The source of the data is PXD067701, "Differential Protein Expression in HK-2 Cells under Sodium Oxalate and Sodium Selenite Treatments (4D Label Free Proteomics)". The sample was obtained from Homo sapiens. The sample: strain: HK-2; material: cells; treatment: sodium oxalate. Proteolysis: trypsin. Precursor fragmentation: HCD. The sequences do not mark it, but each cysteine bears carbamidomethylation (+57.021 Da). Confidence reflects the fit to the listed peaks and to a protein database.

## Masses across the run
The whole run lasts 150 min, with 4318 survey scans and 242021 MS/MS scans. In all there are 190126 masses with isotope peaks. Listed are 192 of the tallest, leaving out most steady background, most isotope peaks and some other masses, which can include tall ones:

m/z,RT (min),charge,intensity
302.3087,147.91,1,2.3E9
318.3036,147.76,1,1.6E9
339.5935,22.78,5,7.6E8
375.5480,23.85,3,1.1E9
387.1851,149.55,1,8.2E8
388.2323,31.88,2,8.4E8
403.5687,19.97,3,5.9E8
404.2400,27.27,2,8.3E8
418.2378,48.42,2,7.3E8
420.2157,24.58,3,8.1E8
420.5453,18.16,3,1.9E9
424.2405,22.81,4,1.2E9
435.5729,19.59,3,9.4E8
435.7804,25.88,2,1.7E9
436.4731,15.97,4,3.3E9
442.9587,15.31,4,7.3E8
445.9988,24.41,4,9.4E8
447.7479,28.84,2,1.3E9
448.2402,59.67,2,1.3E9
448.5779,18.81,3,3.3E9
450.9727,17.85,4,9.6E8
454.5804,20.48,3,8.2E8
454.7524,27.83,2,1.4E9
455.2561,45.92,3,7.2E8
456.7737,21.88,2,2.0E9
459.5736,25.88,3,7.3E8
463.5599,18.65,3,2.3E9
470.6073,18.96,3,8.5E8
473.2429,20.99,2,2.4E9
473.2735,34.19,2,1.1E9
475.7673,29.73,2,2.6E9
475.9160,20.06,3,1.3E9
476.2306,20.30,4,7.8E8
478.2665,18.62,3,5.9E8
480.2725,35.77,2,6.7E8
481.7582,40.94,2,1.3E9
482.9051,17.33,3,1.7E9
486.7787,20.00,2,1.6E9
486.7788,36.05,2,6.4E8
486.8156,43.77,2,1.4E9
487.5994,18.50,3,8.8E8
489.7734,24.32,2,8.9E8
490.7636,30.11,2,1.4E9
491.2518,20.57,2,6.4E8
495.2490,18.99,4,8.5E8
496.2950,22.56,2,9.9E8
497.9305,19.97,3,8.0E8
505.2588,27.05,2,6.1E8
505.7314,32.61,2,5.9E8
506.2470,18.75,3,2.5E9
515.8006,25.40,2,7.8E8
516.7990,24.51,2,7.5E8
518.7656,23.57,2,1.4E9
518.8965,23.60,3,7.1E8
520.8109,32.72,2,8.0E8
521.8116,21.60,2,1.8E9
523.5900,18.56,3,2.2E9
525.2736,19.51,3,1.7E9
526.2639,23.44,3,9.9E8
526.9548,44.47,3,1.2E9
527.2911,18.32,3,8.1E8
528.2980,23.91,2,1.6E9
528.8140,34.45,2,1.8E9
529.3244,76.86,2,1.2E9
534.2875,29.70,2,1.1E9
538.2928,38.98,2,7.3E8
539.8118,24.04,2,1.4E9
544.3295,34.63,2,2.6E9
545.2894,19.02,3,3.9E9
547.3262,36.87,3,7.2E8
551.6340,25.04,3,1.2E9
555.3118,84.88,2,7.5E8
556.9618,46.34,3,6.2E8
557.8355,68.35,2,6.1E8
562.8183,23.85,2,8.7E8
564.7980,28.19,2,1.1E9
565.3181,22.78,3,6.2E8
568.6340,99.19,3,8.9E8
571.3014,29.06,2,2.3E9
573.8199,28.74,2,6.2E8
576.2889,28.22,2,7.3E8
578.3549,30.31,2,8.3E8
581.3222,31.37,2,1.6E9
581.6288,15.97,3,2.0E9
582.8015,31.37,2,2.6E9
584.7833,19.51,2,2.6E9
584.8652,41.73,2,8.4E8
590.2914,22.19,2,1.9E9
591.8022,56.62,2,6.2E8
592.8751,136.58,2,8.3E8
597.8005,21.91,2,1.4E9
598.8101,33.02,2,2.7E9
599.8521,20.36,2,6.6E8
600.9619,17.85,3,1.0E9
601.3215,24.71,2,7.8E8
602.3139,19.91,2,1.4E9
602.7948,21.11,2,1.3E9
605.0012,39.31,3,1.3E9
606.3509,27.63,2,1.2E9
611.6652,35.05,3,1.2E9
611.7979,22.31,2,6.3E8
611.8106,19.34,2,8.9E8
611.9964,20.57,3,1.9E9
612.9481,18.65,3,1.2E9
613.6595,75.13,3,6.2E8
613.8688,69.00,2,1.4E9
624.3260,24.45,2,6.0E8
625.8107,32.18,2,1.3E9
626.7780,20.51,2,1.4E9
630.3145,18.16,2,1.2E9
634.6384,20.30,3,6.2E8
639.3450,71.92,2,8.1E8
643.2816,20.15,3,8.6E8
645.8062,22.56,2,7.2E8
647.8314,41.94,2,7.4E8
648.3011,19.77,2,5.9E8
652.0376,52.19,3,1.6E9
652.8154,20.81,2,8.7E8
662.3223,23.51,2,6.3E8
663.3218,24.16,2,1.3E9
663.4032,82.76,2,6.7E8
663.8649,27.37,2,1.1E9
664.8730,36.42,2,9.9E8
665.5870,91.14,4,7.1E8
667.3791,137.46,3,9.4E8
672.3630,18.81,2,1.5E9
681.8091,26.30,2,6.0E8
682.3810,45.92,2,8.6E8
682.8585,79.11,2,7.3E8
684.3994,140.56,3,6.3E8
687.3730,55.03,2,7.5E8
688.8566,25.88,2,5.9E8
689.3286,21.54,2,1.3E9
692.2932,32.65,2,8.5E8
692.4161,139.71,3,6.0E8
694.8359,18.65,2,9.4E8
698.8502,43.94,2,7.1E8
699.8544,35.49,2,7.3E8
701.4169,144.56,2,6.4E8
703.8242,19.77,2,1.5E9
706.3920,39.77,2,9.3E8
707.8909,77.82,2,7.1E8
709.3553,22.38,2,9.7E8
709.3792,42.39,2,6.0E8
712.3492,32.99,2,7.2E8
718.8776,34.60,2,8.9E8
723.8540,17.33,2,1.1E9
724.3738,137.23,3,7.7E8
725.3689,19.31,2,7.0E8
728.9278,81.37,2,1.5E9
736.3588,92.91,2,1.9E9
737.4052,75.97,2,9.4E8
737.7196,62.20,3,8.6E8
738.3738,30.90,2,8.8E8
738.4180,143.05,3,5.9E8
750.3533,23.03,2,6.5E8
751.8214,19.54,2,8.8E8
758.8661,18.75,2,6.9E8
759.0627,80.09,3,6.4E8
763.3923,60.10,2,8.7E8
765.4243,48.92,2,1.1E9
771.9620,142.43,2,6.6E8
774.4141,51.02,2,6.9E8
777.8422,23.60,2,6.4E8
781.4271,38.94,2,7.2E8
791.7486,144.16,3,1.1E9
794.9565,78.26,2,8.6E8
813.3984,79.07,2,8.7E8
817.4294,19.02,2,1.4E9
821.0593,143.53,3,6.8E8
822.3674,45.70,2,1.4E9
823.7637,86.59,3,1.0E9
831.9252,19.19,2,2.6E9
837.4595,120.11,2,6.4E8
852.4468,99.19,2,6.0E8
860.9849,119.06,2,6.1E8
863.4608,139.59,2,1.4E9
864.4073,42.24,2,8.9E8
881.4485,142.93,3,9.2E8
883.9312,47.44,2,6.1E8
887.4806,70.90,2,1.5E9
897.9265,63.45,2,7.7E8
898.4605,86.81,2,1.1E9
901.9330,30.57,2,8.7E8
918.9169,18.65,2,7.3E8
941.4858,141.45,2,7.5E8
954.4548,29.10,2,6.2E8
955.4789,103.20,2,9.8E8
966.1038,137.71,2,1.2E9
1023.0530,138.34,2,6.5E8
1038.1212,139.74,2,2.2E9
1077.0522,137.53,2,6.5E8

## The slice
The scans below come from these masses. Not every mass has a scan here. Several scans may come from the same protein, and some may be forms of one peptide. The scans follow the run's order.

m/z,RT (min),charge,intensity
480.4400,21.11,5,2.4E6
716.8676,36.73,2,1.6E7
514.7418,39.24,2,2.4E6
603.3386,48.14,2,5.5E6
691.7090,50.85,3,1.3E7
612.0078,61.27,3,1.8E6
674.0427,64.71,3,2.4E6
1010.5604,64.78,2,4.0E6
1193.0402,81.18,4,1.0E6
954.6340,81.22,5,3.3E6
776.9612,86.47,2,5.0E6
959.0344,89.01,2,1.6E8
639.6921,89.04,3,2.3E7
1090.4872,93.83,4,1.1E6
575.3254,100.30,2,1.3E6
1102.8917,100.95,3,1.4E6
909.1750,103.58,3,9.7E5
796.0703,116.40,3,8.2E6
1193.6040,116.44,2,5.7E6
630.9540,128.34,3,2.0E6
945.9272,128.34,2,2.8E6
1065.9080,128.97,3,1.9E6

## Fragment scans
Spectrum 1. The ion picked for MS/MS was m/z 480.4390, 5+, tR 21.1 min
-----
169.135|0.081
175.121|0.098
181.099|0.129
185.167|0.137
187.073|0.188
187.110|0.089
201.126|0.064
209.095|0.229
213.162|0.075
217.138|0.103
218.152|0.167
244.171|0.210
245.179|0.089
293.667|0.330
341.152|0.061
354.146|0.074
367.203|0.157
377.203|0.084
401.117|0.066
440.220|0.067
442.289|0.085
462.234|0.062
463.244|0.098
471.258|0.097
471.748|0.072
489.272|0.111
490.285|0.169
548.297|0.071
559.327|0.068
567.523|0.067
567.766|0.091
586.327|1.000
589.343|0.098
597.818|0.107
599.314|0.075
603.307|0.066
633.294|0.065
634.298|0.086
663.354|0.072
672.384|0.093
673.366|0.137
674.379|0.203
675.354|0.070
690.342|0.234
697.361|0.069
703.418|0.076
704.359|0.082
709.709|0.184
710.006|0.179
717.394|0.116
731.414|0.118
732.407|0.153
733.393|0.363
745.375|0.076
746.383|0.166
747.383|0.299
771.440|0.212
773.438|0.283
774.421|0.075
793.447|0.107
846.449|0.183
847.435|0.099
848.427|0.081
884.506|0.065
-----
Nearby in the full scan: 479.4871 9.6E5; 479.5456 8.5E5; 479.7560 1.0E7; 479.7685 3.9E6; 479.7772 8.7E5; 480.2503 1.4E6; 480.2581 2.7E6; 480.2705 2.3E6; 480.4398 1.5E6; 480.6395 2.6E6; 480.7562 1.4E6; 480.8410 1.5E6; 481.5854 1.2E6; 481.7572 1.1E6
First choice: LGTSEDHQHFTCTIWRPQGK
Confidence: 60%
From: Myeloid-derived growth factor (MYDGF, Q969H8), if the peptide is right
What each peak is: 187.110 is y2-NH3; 697.361 is y11++; 771.440 is y6; 884.506 is y7

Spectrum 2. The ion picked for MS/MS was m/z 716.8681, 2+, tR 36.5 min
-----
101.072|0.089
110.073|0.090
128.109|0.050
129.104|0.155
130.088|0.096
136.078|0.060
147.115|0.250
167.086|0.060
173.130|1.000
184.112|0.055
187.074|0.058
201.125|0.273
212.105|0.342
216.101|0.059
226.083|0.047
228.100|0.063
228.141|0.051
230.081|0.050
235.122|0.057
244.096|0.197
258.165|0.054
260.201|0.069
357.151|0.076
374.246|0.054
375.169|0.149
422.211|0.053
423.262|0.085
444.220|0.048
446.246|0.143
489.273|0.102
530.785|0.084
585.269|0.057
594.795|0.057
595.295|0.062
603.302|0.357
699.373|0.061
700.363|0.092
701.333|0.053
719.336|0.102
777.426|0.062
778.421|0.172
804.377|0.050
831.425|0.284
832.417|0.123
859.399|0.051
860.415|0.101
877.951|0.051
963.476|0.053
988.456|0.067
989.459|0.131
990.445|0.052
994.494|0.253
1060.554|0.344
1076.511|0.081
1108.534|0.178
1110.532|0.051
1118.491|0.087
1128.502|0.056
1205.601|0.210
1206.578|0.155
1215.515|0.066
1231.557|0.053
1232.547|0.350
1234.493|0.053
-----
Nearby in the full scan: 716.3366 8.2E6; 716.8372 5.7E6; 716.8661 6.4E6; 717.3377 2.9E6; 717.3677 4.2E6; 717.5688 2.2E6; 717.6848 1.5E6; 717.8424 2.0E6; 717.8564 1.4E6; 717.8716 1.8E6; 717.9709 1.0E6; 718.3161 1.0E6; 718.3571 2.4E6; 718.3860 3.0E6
First choice: GGLPNYLNDDQVK
Confidence: 99%
From: Splicing factor U2AF 65 kDa subunit (U2AF2, P26368)
What each peak is: 101.072 is immonium Q; 129.104 is y1-H2O; 130.088 is y1-NH3; 136.078 is immonium Y; 147.115 is y1; 228.141 is b3; 374.246 is y3; 375.169 is int. PNY; 422.211 is b5-NH3; 489.273 is y4; 585.269 is b6-NH3; 594.795 is y10-NH3++; 595.295 is y10-NH3++ M+1; 603.302 is y10++; 831.425 is y7; 994.494 is y8; 1108.534 is y9; 1205.601 is y10

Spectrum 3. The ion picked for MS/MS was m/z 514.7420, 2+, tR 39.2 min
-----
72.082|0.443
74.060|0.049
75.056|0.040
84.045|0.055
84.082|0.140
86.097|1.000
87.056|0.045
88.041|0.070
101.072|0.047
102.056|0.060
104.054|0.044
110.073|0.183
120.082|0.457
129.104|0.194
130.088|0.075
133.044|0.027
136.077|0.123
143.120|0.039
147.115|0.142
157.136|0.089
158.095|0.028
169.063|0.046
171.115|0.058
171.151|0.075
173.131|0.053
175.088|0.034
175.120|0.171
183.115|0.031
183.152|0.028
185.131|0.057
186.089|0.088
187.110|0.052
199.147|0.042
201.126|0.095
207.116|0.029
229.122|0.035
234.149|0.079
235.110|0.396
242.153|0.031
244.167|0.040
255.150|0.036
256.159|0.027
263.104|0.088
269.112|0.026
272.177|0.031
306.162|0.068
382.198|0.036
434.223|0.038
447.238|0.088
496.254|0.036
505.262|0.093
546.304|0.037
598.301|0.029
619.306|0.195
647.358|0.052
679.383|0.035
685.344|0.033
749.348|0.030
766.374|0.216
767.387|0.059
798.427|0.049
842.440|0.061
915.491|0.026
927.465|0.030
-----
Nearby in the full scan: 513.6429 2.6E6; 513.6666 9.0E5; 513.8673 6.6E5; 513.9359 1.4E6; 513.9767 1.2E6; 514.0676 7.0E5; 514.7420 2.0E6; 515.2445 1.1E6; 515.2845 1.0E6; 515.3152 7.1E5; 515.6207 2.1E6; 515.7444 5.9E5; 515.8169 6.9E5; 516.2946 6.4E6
First choice: DFFNAQMR
Confidence: 99%
From: Splicing factor U2AF 65 kDa subunit (U2AF2, P26368)
What each peak is: 84.045 is immonium Q-NH3; 87.056 is immonium N; 88.041 is a1; 101.072 is immonium Q; 104.054 is immonium M; 120.082 is immonium F; 158.095 is y1-NH3; 175.120 is y1; 235.110 is a2; 263.104 is b2; 306.162 is y2; 434.223 is y3; 505.262 is y4; 619.306 is y5; 749.348 is y6-NH3; 766.374 is y6

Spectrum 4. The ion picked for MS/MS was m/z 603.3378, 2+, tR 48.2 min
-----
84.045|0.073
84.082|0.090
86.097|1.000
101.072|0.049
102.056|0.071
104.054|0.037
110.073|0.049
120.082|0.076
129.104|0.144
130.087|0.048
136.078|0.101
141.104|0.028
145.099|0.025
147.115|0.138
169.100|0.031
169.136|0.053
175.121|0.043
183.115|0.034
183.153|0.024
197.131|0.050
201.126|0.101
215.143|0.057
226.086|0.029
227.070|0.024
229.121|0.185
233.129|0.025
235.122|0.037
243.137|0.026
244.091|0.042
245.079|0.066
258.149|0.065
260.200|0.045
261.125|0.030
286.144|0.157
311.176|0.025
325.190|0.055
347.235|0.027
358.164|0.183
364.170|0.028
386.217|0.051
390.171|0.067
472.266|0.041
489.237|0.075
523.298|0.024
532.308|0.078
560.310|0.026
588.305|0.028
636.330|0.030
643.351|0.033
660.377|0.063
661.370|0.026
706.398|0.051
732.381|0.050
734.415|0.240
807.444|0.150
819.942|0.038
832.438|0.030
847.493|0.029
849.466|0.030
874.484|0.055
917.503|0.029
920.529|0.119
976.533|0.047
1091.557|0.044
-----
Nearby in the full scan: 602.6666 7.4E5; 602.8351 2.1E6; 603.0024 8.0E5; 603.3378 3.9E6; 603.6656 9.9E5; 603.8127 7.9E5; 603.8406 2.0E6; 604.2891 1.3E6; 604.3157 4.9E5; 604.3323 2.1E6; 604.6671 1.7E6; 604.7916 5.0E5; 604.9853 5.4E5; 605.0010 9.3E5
First choice: DGIIFQGQSLK
Confidence: 98%
From: Splicing factor U2AF 65 kDa subunit (U2AF2, P26368)
What each peak is: 84.045 is immonium Q-NH3; 84.082 is immonium K-NH3; 86.097 is immonium L/I; 101.072 is immonium Q; 120.082 is immonium F; 129.104 is y1-H2O; 130.087 is y1-NH3; 147.115 is y1; 183.115 is int. SL-H2O; 201.126 is int. SL; 258.149 is a3; 260.200 is y2; 286.144 is b3; 347.235 is y3; 532.308 is y5; 643.351 is y6-NH3; 660.377 is y6; 807.444 is y7; 920.529 is y8

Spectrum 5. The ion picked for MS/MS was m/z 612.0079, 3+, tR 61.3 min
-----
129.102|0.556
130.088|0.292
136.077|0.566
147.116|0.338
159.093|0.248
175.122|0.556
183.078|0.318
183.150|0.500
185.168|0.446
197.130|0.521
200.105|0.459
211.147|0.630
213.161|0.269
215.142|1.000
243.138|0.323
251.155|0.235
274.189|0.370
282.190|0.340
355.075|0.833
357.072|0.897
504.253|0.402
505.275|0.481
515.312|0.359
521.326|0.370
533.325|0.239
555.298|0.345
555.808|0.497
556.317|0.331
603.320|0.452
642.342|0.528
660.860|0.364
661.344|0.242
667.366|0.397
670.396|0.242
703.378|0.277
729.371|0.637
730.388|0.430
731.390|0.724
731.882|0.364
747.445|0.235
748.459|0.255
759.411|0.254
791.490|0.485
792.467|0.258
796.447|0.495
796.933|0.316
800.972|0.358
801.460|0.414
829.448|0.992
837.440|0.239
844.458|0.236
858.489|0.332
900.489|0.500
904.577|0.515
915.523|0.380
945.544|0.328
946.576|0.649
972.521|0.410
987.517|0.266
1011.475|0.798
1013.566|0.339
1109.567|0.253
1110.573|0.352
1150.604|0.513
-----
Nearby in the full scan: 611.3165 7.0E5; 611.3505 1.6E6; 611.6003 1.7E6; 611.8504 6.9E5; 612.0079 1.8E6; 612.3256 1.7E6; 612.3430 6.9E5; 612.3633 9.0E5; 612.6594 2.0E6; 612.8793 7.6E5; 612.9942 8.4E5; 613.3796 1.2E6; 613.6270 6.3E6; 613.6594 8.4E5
First choice: EILQQLHQQLVEAER
Confidence: 99%
From: LisH domain-containing protein ARMC9 (ARMC9, Q7Z3E5)
What each peak is: 175.122 is y1; 215.142 is a2; 243.138 is b2; 504.253 is y4; 555.298 is y9++; 603.320 is y5; 667.366 is y11-NH3++; 730.388 is b12++; 731.390 is y12-NH3++; 796.447 is y13++; 844.458 is y7; 972.521 is y8; 1109.567 is y9

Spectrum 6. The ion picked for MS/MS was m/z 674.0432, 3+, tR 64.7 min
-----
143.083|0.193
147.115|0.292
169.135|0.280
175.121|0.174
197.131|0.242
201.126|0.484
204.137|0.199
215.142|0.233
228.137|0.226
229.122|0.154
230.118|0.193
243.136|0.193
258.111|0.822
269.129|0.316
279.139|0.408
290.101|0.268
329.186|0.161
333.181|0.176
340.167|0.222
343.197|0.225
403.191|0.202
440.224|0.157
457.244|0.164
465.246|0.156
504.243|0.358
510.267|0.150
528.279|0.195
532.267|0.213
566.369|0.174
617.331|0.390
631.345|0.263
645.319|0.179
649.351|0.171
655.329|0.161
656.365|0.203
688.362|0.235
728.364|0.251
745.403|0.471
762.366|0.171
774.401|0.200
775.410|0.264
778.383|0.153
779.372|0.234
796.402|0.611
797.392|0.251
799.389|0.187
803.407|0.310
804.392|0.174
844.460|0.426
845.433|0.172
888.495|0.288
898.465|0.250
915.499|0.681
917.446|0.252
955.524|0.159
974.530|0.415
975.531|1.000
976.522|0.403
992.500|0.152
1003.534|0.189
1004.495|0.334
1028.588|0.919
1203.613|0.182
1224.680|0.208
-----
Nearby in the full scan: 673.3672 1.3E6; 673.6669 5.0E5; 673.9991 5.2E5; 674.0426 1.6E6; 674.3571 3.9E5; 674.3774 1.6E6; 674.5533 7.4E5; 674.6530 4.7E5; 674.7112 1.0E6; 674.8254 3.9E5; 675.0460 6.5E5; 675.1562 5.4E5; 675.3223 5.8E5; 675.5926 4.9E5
First choice: GGLTQAPGNPVLAVQINQDK
Confidence: 99%
From: Splicing factor U2AF 65 kDa subunit (U2AF2, P26368)
What each peak is: 147.115 is y1; 228.137 is b3; 269.129 is int. PGN; 329.186 is b4; 340.167 is int. APGN; 440.224 is b5-NH3; 457.244 is b5; 465.246 is int. PGNPV; 504.243 is y4; 510.267 is b6-H2O; 528.279 is b6; 617.331 is y5; 728.364 is y6-NH3; 778.383 is b9-H2O; 779.372 is b9-NH3; 796.402 is b9; 844.460 is y7; 898.465 is y8-NH3; 915.499 is y8; 1028.588 is y9

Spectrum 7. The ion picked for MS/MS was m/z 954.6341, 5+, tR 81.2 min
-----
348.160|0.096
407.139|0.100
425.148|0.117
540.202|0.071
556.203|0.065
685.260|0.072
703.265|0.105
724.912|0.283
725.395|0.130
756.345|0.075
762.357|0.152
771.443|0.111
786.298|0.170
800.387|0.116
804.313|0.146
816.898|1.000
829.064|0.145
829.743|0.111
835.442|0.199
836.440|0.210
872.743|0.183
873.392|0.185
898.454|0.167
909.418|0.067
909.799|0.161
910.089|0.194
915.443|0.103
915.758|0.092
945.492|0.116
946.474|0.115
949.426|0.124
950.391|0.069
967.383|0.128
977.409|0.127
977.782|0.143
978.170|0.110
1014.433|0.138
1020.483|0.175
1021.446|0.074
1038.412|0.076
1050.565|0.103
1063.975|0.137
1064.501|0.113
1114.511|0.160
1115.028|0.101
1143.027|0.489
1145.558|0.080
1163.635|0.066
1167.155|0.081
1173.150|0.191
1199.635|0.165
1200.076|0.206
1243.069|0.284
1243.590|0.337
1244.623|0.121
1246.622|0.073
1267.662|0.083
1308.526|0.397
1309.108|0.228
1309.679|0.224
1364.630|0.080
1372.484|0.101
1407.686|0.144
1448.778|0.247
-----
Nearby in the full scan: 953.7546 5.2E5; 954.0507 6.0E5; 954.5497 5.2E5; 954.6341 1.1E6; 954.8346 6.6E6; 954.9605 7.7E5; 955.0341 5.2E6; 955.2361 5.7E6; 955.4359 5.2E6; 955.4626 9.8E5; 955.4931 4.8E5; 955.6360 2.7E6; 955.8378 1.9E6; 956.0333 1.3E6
First choice: YTCMFTYASQGGTNEQWQMSLGTSEDHQHFTCTIWRPQGK
Confidence: 90%
From: Myeloid-derived growth factor (MYDGF, Q969H8)
What each peak is: 407.139 is b3-H2O; 425.148 is b3; 685.260 is b5-H2O; 703.265 is b5; 762.357 is y19+++; 786.298 is b6-H2O; 804.313 is b6; 829.064 is y21+++; 872.743 is y22+++; 898.454 is y14++; 915.443 is y23+++; 967.383 is b7; 1020.483 is y16++; 1038.412 is b8; 1063.975 is y17++; 1114.511 is y18++; 1143.027 is y19++; 1243.069 is y21++; 1246.622 is y10

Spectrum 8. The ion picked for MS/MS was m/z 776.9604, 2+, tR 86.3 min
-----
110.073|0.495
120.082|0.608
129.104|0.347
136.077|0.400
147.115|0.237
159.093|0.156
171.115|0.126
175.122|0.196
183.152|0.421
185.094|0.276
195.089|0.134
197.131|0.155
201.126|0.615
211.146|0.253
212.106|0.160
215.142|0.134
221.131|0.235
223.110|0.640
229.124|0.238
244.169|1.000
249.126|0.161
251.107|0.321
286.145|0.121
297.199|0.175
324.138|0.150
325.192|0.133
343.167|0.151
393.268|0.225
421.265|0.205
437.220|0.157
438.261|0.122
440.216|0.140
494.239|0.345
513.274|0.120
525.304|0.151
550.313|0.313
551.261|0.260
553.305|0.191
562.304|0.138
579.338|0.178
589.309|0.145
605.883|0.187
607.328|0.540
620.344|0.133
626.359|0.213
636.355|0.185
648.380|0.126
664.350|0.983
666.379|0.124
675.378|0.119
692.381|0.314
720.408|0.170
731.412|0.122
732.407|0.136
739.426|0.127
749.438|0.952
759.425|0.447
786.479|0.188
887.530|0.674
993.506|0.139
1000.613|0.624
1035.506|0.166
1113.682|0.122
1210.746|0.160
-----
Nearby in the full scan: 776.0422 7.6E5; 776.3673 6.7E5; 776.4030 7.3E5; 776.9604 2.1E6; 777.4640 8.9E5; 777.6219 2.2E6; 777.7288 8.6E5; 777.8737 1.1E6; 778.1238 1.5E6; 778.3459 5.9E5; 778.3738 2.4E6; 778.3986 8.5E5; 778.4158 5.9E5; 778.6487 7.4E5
First choice: DLGGPIITTQVTIPK
Confidence: 99%
From: Heterogeneous nuclear ribonucleoprotein K (HNRNPK, P61978)
What each peak is: 129.104 is y1-H2O; 147.115 is y1; 201.126 is a2; 212.106 is int. GGP; 229.124 is b2; 244.169 is y2; 286.145 is b3; 325.192 is int. LGGP; 343.167 is b4; 440.216 is b5; 553.305 is b6; 605.883 is y11++; 648.380 is b7-H2O; 666.379 is b7; 749.438 is b8-H2O; 786.479 is y7; 887.530 is y8; 1000.613 is y9; 1113.682 is y10; 1210.746 is y11

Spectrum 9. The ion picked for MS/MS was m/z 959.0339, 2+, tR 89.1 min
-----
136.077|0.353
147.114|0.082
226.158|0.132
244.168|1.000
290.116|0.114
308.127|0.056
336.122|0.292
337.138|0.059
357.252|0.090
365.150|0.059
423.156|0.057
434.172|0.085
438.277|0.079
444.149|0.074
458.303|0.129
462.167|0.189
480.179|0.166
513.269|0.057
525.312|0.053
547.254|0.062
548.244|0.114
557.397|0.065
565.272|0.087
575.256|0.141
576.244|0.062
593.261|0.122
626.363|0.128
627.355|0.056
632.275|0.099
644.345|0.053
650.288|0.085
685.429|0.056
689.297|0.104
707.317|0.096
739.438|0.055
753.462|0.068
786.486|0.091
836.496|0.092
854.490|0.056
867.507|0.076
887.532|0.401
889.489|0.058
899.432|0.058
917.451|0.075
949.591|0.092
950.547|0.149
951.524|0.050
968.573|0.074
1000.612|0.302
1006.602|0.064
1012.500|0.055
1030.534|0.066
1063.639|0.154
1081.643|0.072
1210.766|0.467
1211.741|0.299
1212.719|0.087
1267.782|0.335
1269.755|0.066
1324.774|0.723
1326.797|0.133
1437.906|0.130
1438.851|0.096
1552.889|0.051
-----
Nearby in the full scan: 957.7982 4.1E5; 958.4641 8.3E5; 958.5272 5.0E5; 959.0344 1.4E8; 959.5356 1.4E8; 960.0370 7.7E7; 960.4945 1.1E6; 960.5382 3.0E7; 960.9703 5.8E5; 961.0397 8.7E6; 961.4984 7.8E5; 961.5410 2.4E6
Relative to scan 8, this peptide measures about 364.15 Da heavier. Shared peaks include that scan's y1, y2, y7, y8, y9 and y11. Shifted by that mass: that scan's b2 to 593.261 (b6 here), b3 to 650.288 (b7 here), b4 to 707.317 (b8 here), b6 to 917.451 (b10 here), b7 to 1030.534 (b11 here).
First choice: GSYGDLGGPIITTQVTIPK
Confidence: 99%
From: Heterogeneous nuclear ribonucleoprotein K (HNRNPK, P61978)
What each peak is: 136.077 is immonium Y; 147.114 is y1; 226.158 is y2-H2O; 244.168 is y2; 290.116 is b3-H2O; 308.127 is b3; 336.122 is int. YGD; 357.252 is y3; 365.150 is b4; 423.156 is int. SYGD; 458.303 is y4; 462.167 is b5-H2O; 480.179 is b5; 565.272 is a6; 575.256 is b6-H2O; 593.261 is b6; 632.275 is b7-H2O; 650.288 is b7; 685.429 is y6; 689.297 is b8-H2O; 707.317 is b8; 786.486 is y7; 887.532 is y8; 899.432 is b10-H2O; 917.451 is b10; 1000.612 is y9; 1012.500 is b11-H2O; 1030.534 is b11; 1210.766 is y11; 1267.782 is y12; 1324.774 is y13; 1437.906 is y14; 1552.889 is y15

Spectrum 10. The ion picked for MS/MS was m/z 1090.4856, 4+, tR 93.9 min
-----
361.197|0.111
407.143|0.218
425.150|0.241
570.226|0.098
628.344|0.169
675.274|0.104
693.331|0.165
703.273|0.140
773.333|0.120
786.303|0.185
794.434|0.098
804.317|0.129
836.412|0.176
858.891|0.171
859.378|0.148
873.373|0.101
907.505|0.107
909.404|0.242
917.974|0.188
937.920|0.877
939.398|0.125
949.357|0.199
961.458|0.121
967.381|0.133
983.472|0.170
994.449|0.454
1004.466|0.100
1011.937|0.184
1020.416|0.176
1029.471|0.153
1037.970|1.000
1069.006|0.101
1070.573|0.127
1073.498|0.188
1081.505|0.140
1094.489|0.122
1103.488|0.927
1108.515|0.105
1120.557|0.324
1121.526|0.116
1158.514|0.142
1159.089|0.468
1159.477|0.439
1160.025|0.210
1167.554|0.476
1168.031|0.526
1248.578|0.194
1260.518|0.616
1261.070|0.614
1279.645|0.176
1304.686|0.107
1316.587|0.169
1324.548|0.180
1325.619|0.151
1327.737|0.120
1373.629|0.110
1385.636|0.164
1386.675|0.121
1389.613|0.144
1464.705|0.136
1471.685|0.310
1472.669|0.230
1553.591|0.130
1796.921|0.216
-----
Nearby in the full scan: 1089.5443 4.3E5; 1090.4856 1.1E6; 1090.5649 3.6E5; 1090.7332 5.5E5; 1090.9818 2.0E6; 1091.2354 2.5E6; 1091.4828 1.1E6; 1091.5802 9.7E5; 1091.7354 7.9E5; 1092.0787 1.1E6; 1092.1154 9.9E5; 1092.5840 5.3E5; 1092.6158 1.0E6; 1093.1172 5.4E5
Against scan 7, this peptide measures about 410.22 Da lighter. Shared peaks include that scan's b3, b6 and b7. Moved by the same mass, divided by the ion's charge: scan 7's y10 to 836.412 (y6 here), y14++ to 693.331 (y10++ here), y18++ to 909.404 (y14++ here), y19++ to 937.920 (y15++ here), y21++ to 1037.970 (y17++ here).
First choice: YTCMFTYASQGGTNEQWQMSLGTSEDHQHFTCTIWR
Confidence: 90%
From: Myeloid-derived growth factor (MYDGF, Q969H8)
What each peak is: 361.197 is y2; 407.143 is b3-H2O; 425.150 is b3; 693.331 is y10++; 786.303 is b6-H2O; 804.317 is b6; 836.412 is y6; 858.891 is y13++; 909.404 is y14++; 937.920 is y15++; 949.357 is b7-H2O; 967.381 is b7; 983.472 is y7; 994.449 is y16++; 1020.416 is b8-H2O; 1029.471 is y17-NH3++; 1037.970 is y17++; 1094.489 is y18-H2O++; 1103.488 is y18++; 1120.557 is y8; 1158.514 is y19-H2O++; 1248.578 is y9; 1385.636 is y10

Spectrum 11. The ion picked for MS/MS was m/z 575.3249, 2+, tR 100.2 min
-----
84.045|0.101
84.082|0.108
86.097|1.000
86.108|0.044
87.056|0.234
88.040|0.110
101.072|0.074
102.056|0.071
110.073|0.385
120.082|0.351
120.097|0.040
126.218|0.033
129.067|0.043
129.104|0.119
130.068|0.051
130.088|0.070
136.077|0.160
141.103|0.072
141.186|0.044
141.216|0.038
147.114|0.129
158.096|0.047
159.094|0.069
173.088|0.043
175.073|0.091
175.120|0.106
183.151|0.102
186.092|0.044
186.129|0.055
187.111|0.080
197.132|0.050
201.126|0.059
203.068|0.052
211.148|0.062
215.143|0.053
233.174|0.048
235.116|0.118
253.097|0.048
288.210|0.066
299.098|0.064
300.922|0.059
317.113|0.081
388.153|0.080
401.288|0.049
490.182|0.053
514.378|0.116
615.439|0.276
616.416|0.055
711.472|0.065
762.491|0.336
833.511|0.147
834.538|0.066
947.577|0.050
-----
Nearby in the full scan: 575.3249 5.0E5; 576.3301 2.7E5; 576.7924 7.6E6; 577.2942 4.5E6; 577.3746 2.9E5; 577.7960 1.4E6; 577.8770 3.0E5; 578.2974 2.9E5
First choice: DSNAFTLLLR
Confidence: 99%
From: COMM domain-containing protein 3 (COMMD3, Q9UBI1)
What each peak is: 86.097 is immonium L/I; 87.056 is immonium N; 88.040 is a1; 120.082 is immonium F; 158.096 is y1-NH3; 175.073 is a2; 175.120 is y1; 203.068 is b2; 215.143 is int. TL; 288.210 is y2; 299.098 is b3-H2O; 317.113 is b3; 388.153 is b4; 401.288 is y3; 514.378 is y4; 762.491 is y6; 833.511 is y7; 947.577 is y8

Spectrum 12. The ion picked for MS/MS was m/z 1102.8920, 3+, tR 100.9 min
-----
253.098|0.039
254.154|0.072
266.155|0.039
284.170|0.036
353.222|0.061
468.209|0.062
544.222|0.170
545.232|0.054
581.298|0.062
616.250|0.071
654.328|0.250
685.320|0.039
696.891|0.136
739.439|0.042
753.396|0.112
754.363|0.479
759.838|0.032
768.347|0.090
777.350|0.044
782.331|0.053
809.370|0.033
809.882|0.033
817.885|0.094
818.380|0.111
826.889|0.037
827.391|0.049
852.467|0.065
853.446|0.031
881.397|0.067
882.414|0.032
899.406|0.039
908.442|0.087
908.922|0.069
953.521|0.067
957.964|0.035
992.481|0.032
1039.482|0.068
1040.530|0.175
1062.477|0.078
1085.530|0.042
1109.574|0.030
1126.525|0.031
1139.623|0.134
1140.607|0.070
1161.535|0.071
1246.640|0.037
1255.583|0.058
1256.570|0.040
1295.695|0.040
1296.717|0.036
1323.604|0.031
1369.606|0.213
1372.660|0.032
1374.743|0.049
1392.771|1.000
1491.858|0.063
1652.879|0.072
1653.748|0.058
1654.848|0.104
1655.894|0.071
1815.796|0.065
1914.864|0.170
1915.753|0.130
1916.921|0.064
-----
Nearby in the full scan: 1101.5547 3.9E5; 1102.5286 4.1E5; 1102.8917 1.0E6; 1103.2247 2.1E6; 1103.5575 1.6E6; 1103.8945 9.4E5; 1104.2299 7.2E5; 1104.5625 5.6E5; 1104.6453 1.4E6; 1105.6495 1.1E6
First choice: HDYQPLPGMSENPSVYVPGVVSTVVPDSAHK
Confidence: 99%
From: Splicing factor U2AF 65 kDa subunit (U2AF2, P26368)
What each peak is: 253.098 is b2; 254.154 is int. VPG; 284.170 is y2; 353.222 is int. VPGV; 544.222 is b4; 616.250 is int. PGMSEN; 654.328 is y6; 696.891 is y14++; 753.396 is y7; 754.363 is b6; 768.347 is b14-H2O++; 777.350 is b14++; 817.885 is b15-H2O++; 818.380 is b15-NH3++; 826.889 is b15++; 827.391 is b15++ M+1; 852.467 is y8; 899.406 is b16-H2O++; 908.442 is b8; 953.521 is y9; 957.964 is b17++; 1039.482 is b9; 1040.530 is y10; 1126.525 is b10; 1139.623 is y11; 1295.695 is y13; 1369.606 is b12; 1374.743 is y14-H2O; 1392.771 is y14; 1491.858 is y15; 1815.796 is b16; 1914.864 is b17

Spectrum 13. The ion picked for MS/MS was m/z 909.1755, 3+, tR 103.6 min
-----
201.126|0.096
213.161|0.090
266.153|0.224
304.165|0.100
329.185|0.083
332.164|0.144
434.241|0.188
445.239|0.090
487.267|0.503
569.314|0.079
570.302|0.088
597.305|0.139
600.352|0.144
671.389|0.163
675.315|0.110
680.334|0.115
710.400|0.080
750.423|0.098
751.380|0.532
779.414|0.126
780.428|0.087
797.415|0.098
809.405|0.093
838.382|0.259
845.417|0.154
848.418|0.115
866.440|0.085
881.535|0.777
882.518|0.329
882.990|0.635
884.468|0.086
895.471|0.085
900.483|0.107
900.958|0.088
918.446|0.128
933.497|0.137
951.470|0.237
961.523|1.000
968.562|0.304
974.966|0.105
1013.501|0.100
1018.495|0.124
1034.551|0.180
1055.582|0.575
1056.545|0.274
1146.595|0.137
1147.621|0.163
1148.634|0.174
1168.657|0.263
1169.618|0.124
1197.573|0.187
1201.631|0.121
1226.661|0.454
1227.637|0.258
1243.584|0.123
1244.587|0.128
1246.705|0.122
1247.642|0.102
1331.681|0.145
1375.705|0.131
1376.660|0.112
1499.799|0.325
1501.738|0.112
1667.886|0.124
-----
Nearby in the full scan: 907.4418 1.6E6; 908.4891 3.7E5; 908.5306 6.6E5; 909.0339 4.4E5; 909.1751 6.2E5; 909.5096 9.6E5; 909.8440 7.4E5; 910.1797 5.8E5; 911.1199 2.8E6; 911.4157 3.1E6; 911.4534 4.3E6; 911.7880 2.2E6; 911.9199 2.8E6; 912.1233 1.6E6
First choice: HVEVSQAPLPPAPAYLSSPLALPSQR
Confidence: 99%
From: NF-kappa-B essential modulator (IKBKG, Q9Y6K9)
What each peak is: 201.126 is int. LS; 266.153 is int. PPA; 332.164 is b6-NH3++; 434.241 is int. PPAPA; 487.267 is y4; 569.314 is b11-H2O++; 597.305 is int. PPAPAY; 600.352 is y5; 671.389 is y6; 680.334 is b6; 750.423 is y14++; 751.380 is b7; 779.414 is b15++; 848.418 is b8; 881.535 is y8; 882.990 is y17++; 961.523 is b9; 968.562 is y9; 1055.582 is y10; 1168.657 is y11; 1226.661 is b12

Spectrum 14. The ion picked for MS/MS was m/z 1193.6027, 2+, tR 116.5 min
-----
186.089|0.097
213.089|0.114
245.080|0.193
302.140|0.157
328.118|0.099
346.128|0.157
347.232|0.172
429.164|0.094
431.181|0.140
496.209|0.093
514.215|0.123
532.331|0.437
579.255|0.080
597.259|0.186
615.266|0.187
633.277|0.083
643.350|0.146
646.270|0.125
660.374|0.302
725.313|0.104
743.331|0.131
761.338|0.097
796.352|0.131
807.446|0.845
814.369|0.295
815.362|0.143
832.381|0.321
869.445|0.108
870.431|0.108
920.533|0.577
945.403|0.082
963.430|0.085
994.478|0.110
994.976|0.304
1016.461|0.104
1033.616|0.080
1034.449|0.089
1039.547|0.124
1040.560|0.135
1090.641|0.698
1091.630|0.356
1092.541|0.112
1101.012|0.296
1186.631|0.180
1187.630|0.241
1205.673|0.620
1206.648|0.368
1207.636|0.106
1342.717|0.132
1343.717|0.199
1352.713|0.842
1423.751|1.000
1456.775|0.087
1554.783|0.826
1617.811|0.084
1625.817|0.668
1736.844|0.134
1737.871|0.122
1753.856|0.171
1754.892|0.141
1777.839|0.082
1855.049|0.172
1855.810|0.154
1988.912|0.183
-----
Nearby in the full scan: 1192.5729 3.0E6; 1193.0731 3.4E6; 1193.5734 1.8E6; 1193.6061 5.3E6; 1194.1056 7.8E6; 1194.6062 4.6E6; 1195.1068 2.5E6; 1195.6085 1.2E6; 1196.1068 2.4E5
Compared with scan 4, this peptide measures about 1180.53 Da heavier. Shared peaks include scan 4's y3, y6, y7 and y8.
First choice: SVDETTQAMAFDGIIFQGQSLK
Confidence: 99%
From: Splicing factor U2AF 65 kDa subunit (U2AF2, P26368)
What each peak is: 186.089 is int. QG; 245.080 is int. DE; 302.140 is b3; 328.118 is int. DET-H2O; 346.128 is int. DET; 347.232 is y3; 431.181 is b4; 514.215 is b5-H2O; 615.266 is b6-H2O; 633.277 is b6; 643.350 is y6-NH3; 660.374 is y6; 743.331 is b7-H2O; 761.338 is b7; 807.446 is y7; 814.369 is b8-H2O; 815.362 is b8-NH3; 832.381 is b8; 920.533 is y8; 945.403 is b9-H2O; 963.430 is b9; 1016.461 is b10-H2O; 1033.616 is y9; 1034.449 is b10; 1090.641 is y10; 1187.630 is y11-H2O; 1205.673 is y11; 1352.713 is y12; 1423.751 is y13; 1554.783 is y14; 1625.817 is y15; 1736.844 is y16-NH3

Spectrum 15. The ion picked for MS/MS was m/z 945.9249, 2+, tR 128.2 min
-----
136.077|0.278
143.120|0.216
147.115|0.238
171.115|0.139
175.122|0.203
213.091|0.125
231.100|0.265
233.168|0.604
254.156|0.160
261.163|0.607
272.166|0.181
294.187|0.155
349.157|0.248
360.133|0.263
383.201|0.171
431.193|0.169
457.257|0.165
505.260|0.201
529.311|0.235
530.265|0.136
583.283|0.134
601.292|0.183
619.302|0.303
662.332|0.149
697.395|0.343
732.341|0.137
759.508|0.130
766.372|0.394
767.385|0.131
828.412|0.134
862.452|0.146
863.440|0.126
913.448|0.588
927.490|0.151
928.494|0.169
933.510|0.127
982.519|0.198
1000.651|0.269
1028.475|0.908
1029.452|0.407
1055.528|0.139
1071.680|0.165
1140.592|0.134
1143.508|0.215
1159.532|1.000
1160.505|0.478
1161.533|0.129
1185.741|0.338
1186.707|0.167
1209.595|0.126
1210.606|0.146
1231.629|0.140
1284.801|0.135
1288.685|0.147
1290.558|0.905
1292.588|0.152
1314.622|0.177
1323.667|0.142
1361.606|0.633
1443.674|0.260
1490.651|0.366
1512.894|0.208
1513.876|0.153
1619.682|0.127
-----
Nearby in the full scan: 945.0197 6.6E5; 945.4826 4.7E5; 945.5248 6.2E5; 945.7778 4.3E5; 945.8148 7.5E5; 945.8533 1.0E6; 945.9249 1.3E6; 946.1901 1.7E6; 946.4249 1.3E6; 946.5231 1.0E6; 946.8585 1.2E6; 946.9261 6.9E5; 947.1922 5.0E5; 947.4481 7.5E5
Against scan 3, this peptide measures about 862.37 Da heavier. Recurring here: scan 3's y1, y4, y5 and y6.
First choice: GITEEAMMDFFNAQMR
Confidence: 99%
From: Splicing factor U2AF 65 kDa subunit (U2AF2, P26368)
What each peak is: 143.120 is a2; 171.115 is b2; 175.122 is y1; 254.156 is b3-H2O; 272.166 is b3; 383.201 is b4-H2O; 505.260 is y4; 583.283 is b6-H2O; 601.292 is b6; 619.302 is y5; 732.341 is b7; 766.372 is y6; 913.448 is y7; 1028.475 is y8; 1159.532 is y9; 1290.558 is y10; 1361.606 is y11; 1490.651 is y12; 1619.682 is y13

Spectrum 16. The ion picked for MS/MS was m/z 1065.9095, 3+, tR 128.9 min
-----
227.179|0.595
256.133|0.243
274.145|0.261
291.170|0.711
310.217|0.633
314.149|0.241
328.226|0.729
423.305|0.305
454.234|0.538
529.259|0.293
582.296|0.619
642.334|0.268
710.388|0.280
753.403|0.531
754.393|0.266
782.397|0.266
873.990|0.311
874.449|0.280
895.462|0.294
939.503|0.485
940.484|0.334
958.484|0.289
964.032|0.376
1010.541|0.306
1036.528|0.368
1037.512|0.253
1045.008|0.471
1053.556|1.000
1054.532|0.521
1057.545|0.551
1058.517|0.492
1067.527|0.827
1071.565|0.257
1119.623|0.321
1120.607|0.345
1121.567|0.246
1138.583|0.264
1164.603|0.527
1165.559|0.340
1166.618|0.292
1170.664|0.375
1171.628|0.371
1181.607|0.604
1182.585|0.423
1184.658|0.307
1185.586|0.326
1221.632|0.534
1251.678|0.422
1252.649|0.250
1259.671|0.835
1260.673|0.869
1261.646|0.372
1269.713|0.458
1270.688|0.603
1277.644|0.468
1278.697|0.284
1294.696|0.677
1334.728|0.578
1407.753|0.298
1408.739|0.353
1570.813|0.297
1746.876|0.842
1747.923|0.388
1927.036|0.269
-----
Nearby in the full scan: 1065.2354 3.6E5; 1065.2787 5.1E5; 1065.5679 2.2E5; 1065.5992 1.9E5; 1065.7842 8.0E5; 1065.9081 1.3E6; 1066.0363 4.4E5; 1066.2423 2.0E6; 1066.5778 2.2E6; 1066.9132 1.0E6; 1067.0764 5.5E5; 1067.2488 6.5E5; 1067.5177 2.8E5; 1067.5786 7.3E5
First choice: IITITGTQDQIQNAQYLLQNSVK[Carbamyl]QYSGK
Confidence: 40%
From: Heterogeneous nuclear ribonucleoprotein K (HNRNPK, P61978), if the peptide is right
What each peak is: 227.179 is b2; 274.145 is y3-NH3; 291.170 is y3; 310.217 is b3-H2O; 314.149 is int. QNA; 328.226 is b3; 423.305 is b4-H2O; 454.234 is y4; 582.296 is y5; 753.403 is y6; 939.503 is y8; 1036.528 is y9-NH3; 1053.556 is b10-H2O; 1054.532 is b10-NH3; 1071.565 is b10; 1181.607 is y10; 1184.658 is b11; 1277.644 is y11-NH3; 1294.696 is y11; 1407.753 is y12; 1408.739 is b13-H2O; 1570.813 is y13

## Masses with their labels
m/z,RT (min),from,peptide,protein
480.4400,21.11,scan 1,LGTSEDHQHFTCTIWRPQGK (uncertain),"MYDGF, if the peptide is right"
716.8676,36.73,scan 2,GGLPNYLNDDQVK,U2AF2
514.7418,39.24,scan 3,DFFNAQMR,U2AF2
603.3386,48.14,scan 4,DGIIFQGQSLK,U2AF2
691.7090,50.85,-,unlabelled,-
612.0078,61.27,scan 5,EILQQLHQQLVEAER,ARMC9
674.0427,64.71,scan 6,GGLTQAPGNPVLAVQINQDK,U2AF2
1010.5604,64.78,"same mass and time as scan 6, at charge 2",GGLTQAPGNPVLAVQINQDK,U2AF2
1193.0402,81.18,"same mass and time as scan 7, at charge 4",YTCMFTYASQGGTNEQWQMSLGTSEDHQHFTCTIWRPQGK,MYDGF
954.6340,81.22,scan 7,YTCMFTYASQGGTNEQWQMSLGTSEDHQHFTCTIWRPQGK,MYDGF
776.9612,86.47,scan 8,DLGGPIITTQVTIPK,HNRNPK
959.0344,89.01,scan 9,GSYGDLGGPIITTQVTIPK,HNRNPK
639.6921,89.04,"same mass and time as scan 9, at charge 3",GSYGDLGGPIITTQVTIPK,HNRNPK
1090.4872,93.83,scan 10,YTCMFTYASQGGTNEQWQMSLGTSEDHQHFTCTIWR,MYDGF
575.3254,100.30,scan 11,DSNAFTLLLR,COMMD3
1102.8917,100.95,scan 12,HDYQPLPGMSENPSVYVPGVVSTVVPDSAHK,U2AF2
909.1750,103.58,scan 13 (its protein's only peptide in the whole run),HVEVSQAPLPPAPAYLSSPLALPSQR,IKBKG (rests on one peptide)
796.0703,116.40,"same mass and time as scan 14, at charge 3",SVDETTQAMAFDGIIFQGQSLK,U2AF2
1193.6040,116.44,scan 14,SVDETTQAMAFDGIIFQGQSLK,U2AF2
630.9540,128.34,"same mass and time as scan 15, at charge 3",GITEEAMMDFFNAQMR,U2AF2
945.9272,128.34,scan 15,GITEEAMMDFFNAQMR,U2AF2
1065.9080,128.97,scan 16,IITITGTQDQIQNAQYLLQNSVK[Carbamyl]QYSGK (only a guess),"HNRNPK, if the peptide is right"

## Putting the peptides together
- Scans 2, 3, 4, 6, 12, 14 and 15: 7 peptides of Splicing factor U2AF 65 kDa subunit (U2AF2, P26368). These scans cover residues 159-174, 176-195, 204-225, 230-260 and 264-276 of its 475 residues.
- Scans 7 and 10: 2 peptides of Myeloid-derived growth factor (MYDGF, Q969H8). These scans cover residues 61-100 of its 173 residues. Scan 1 may belong here too.
- Scans 8 and 9: 2 peptides of Heterogeneous nuclear ribonucleoprotein K (HNRNPK, P61978). These scans cover residues 378-396 of its 463 residues. Scan 16 may belong here too.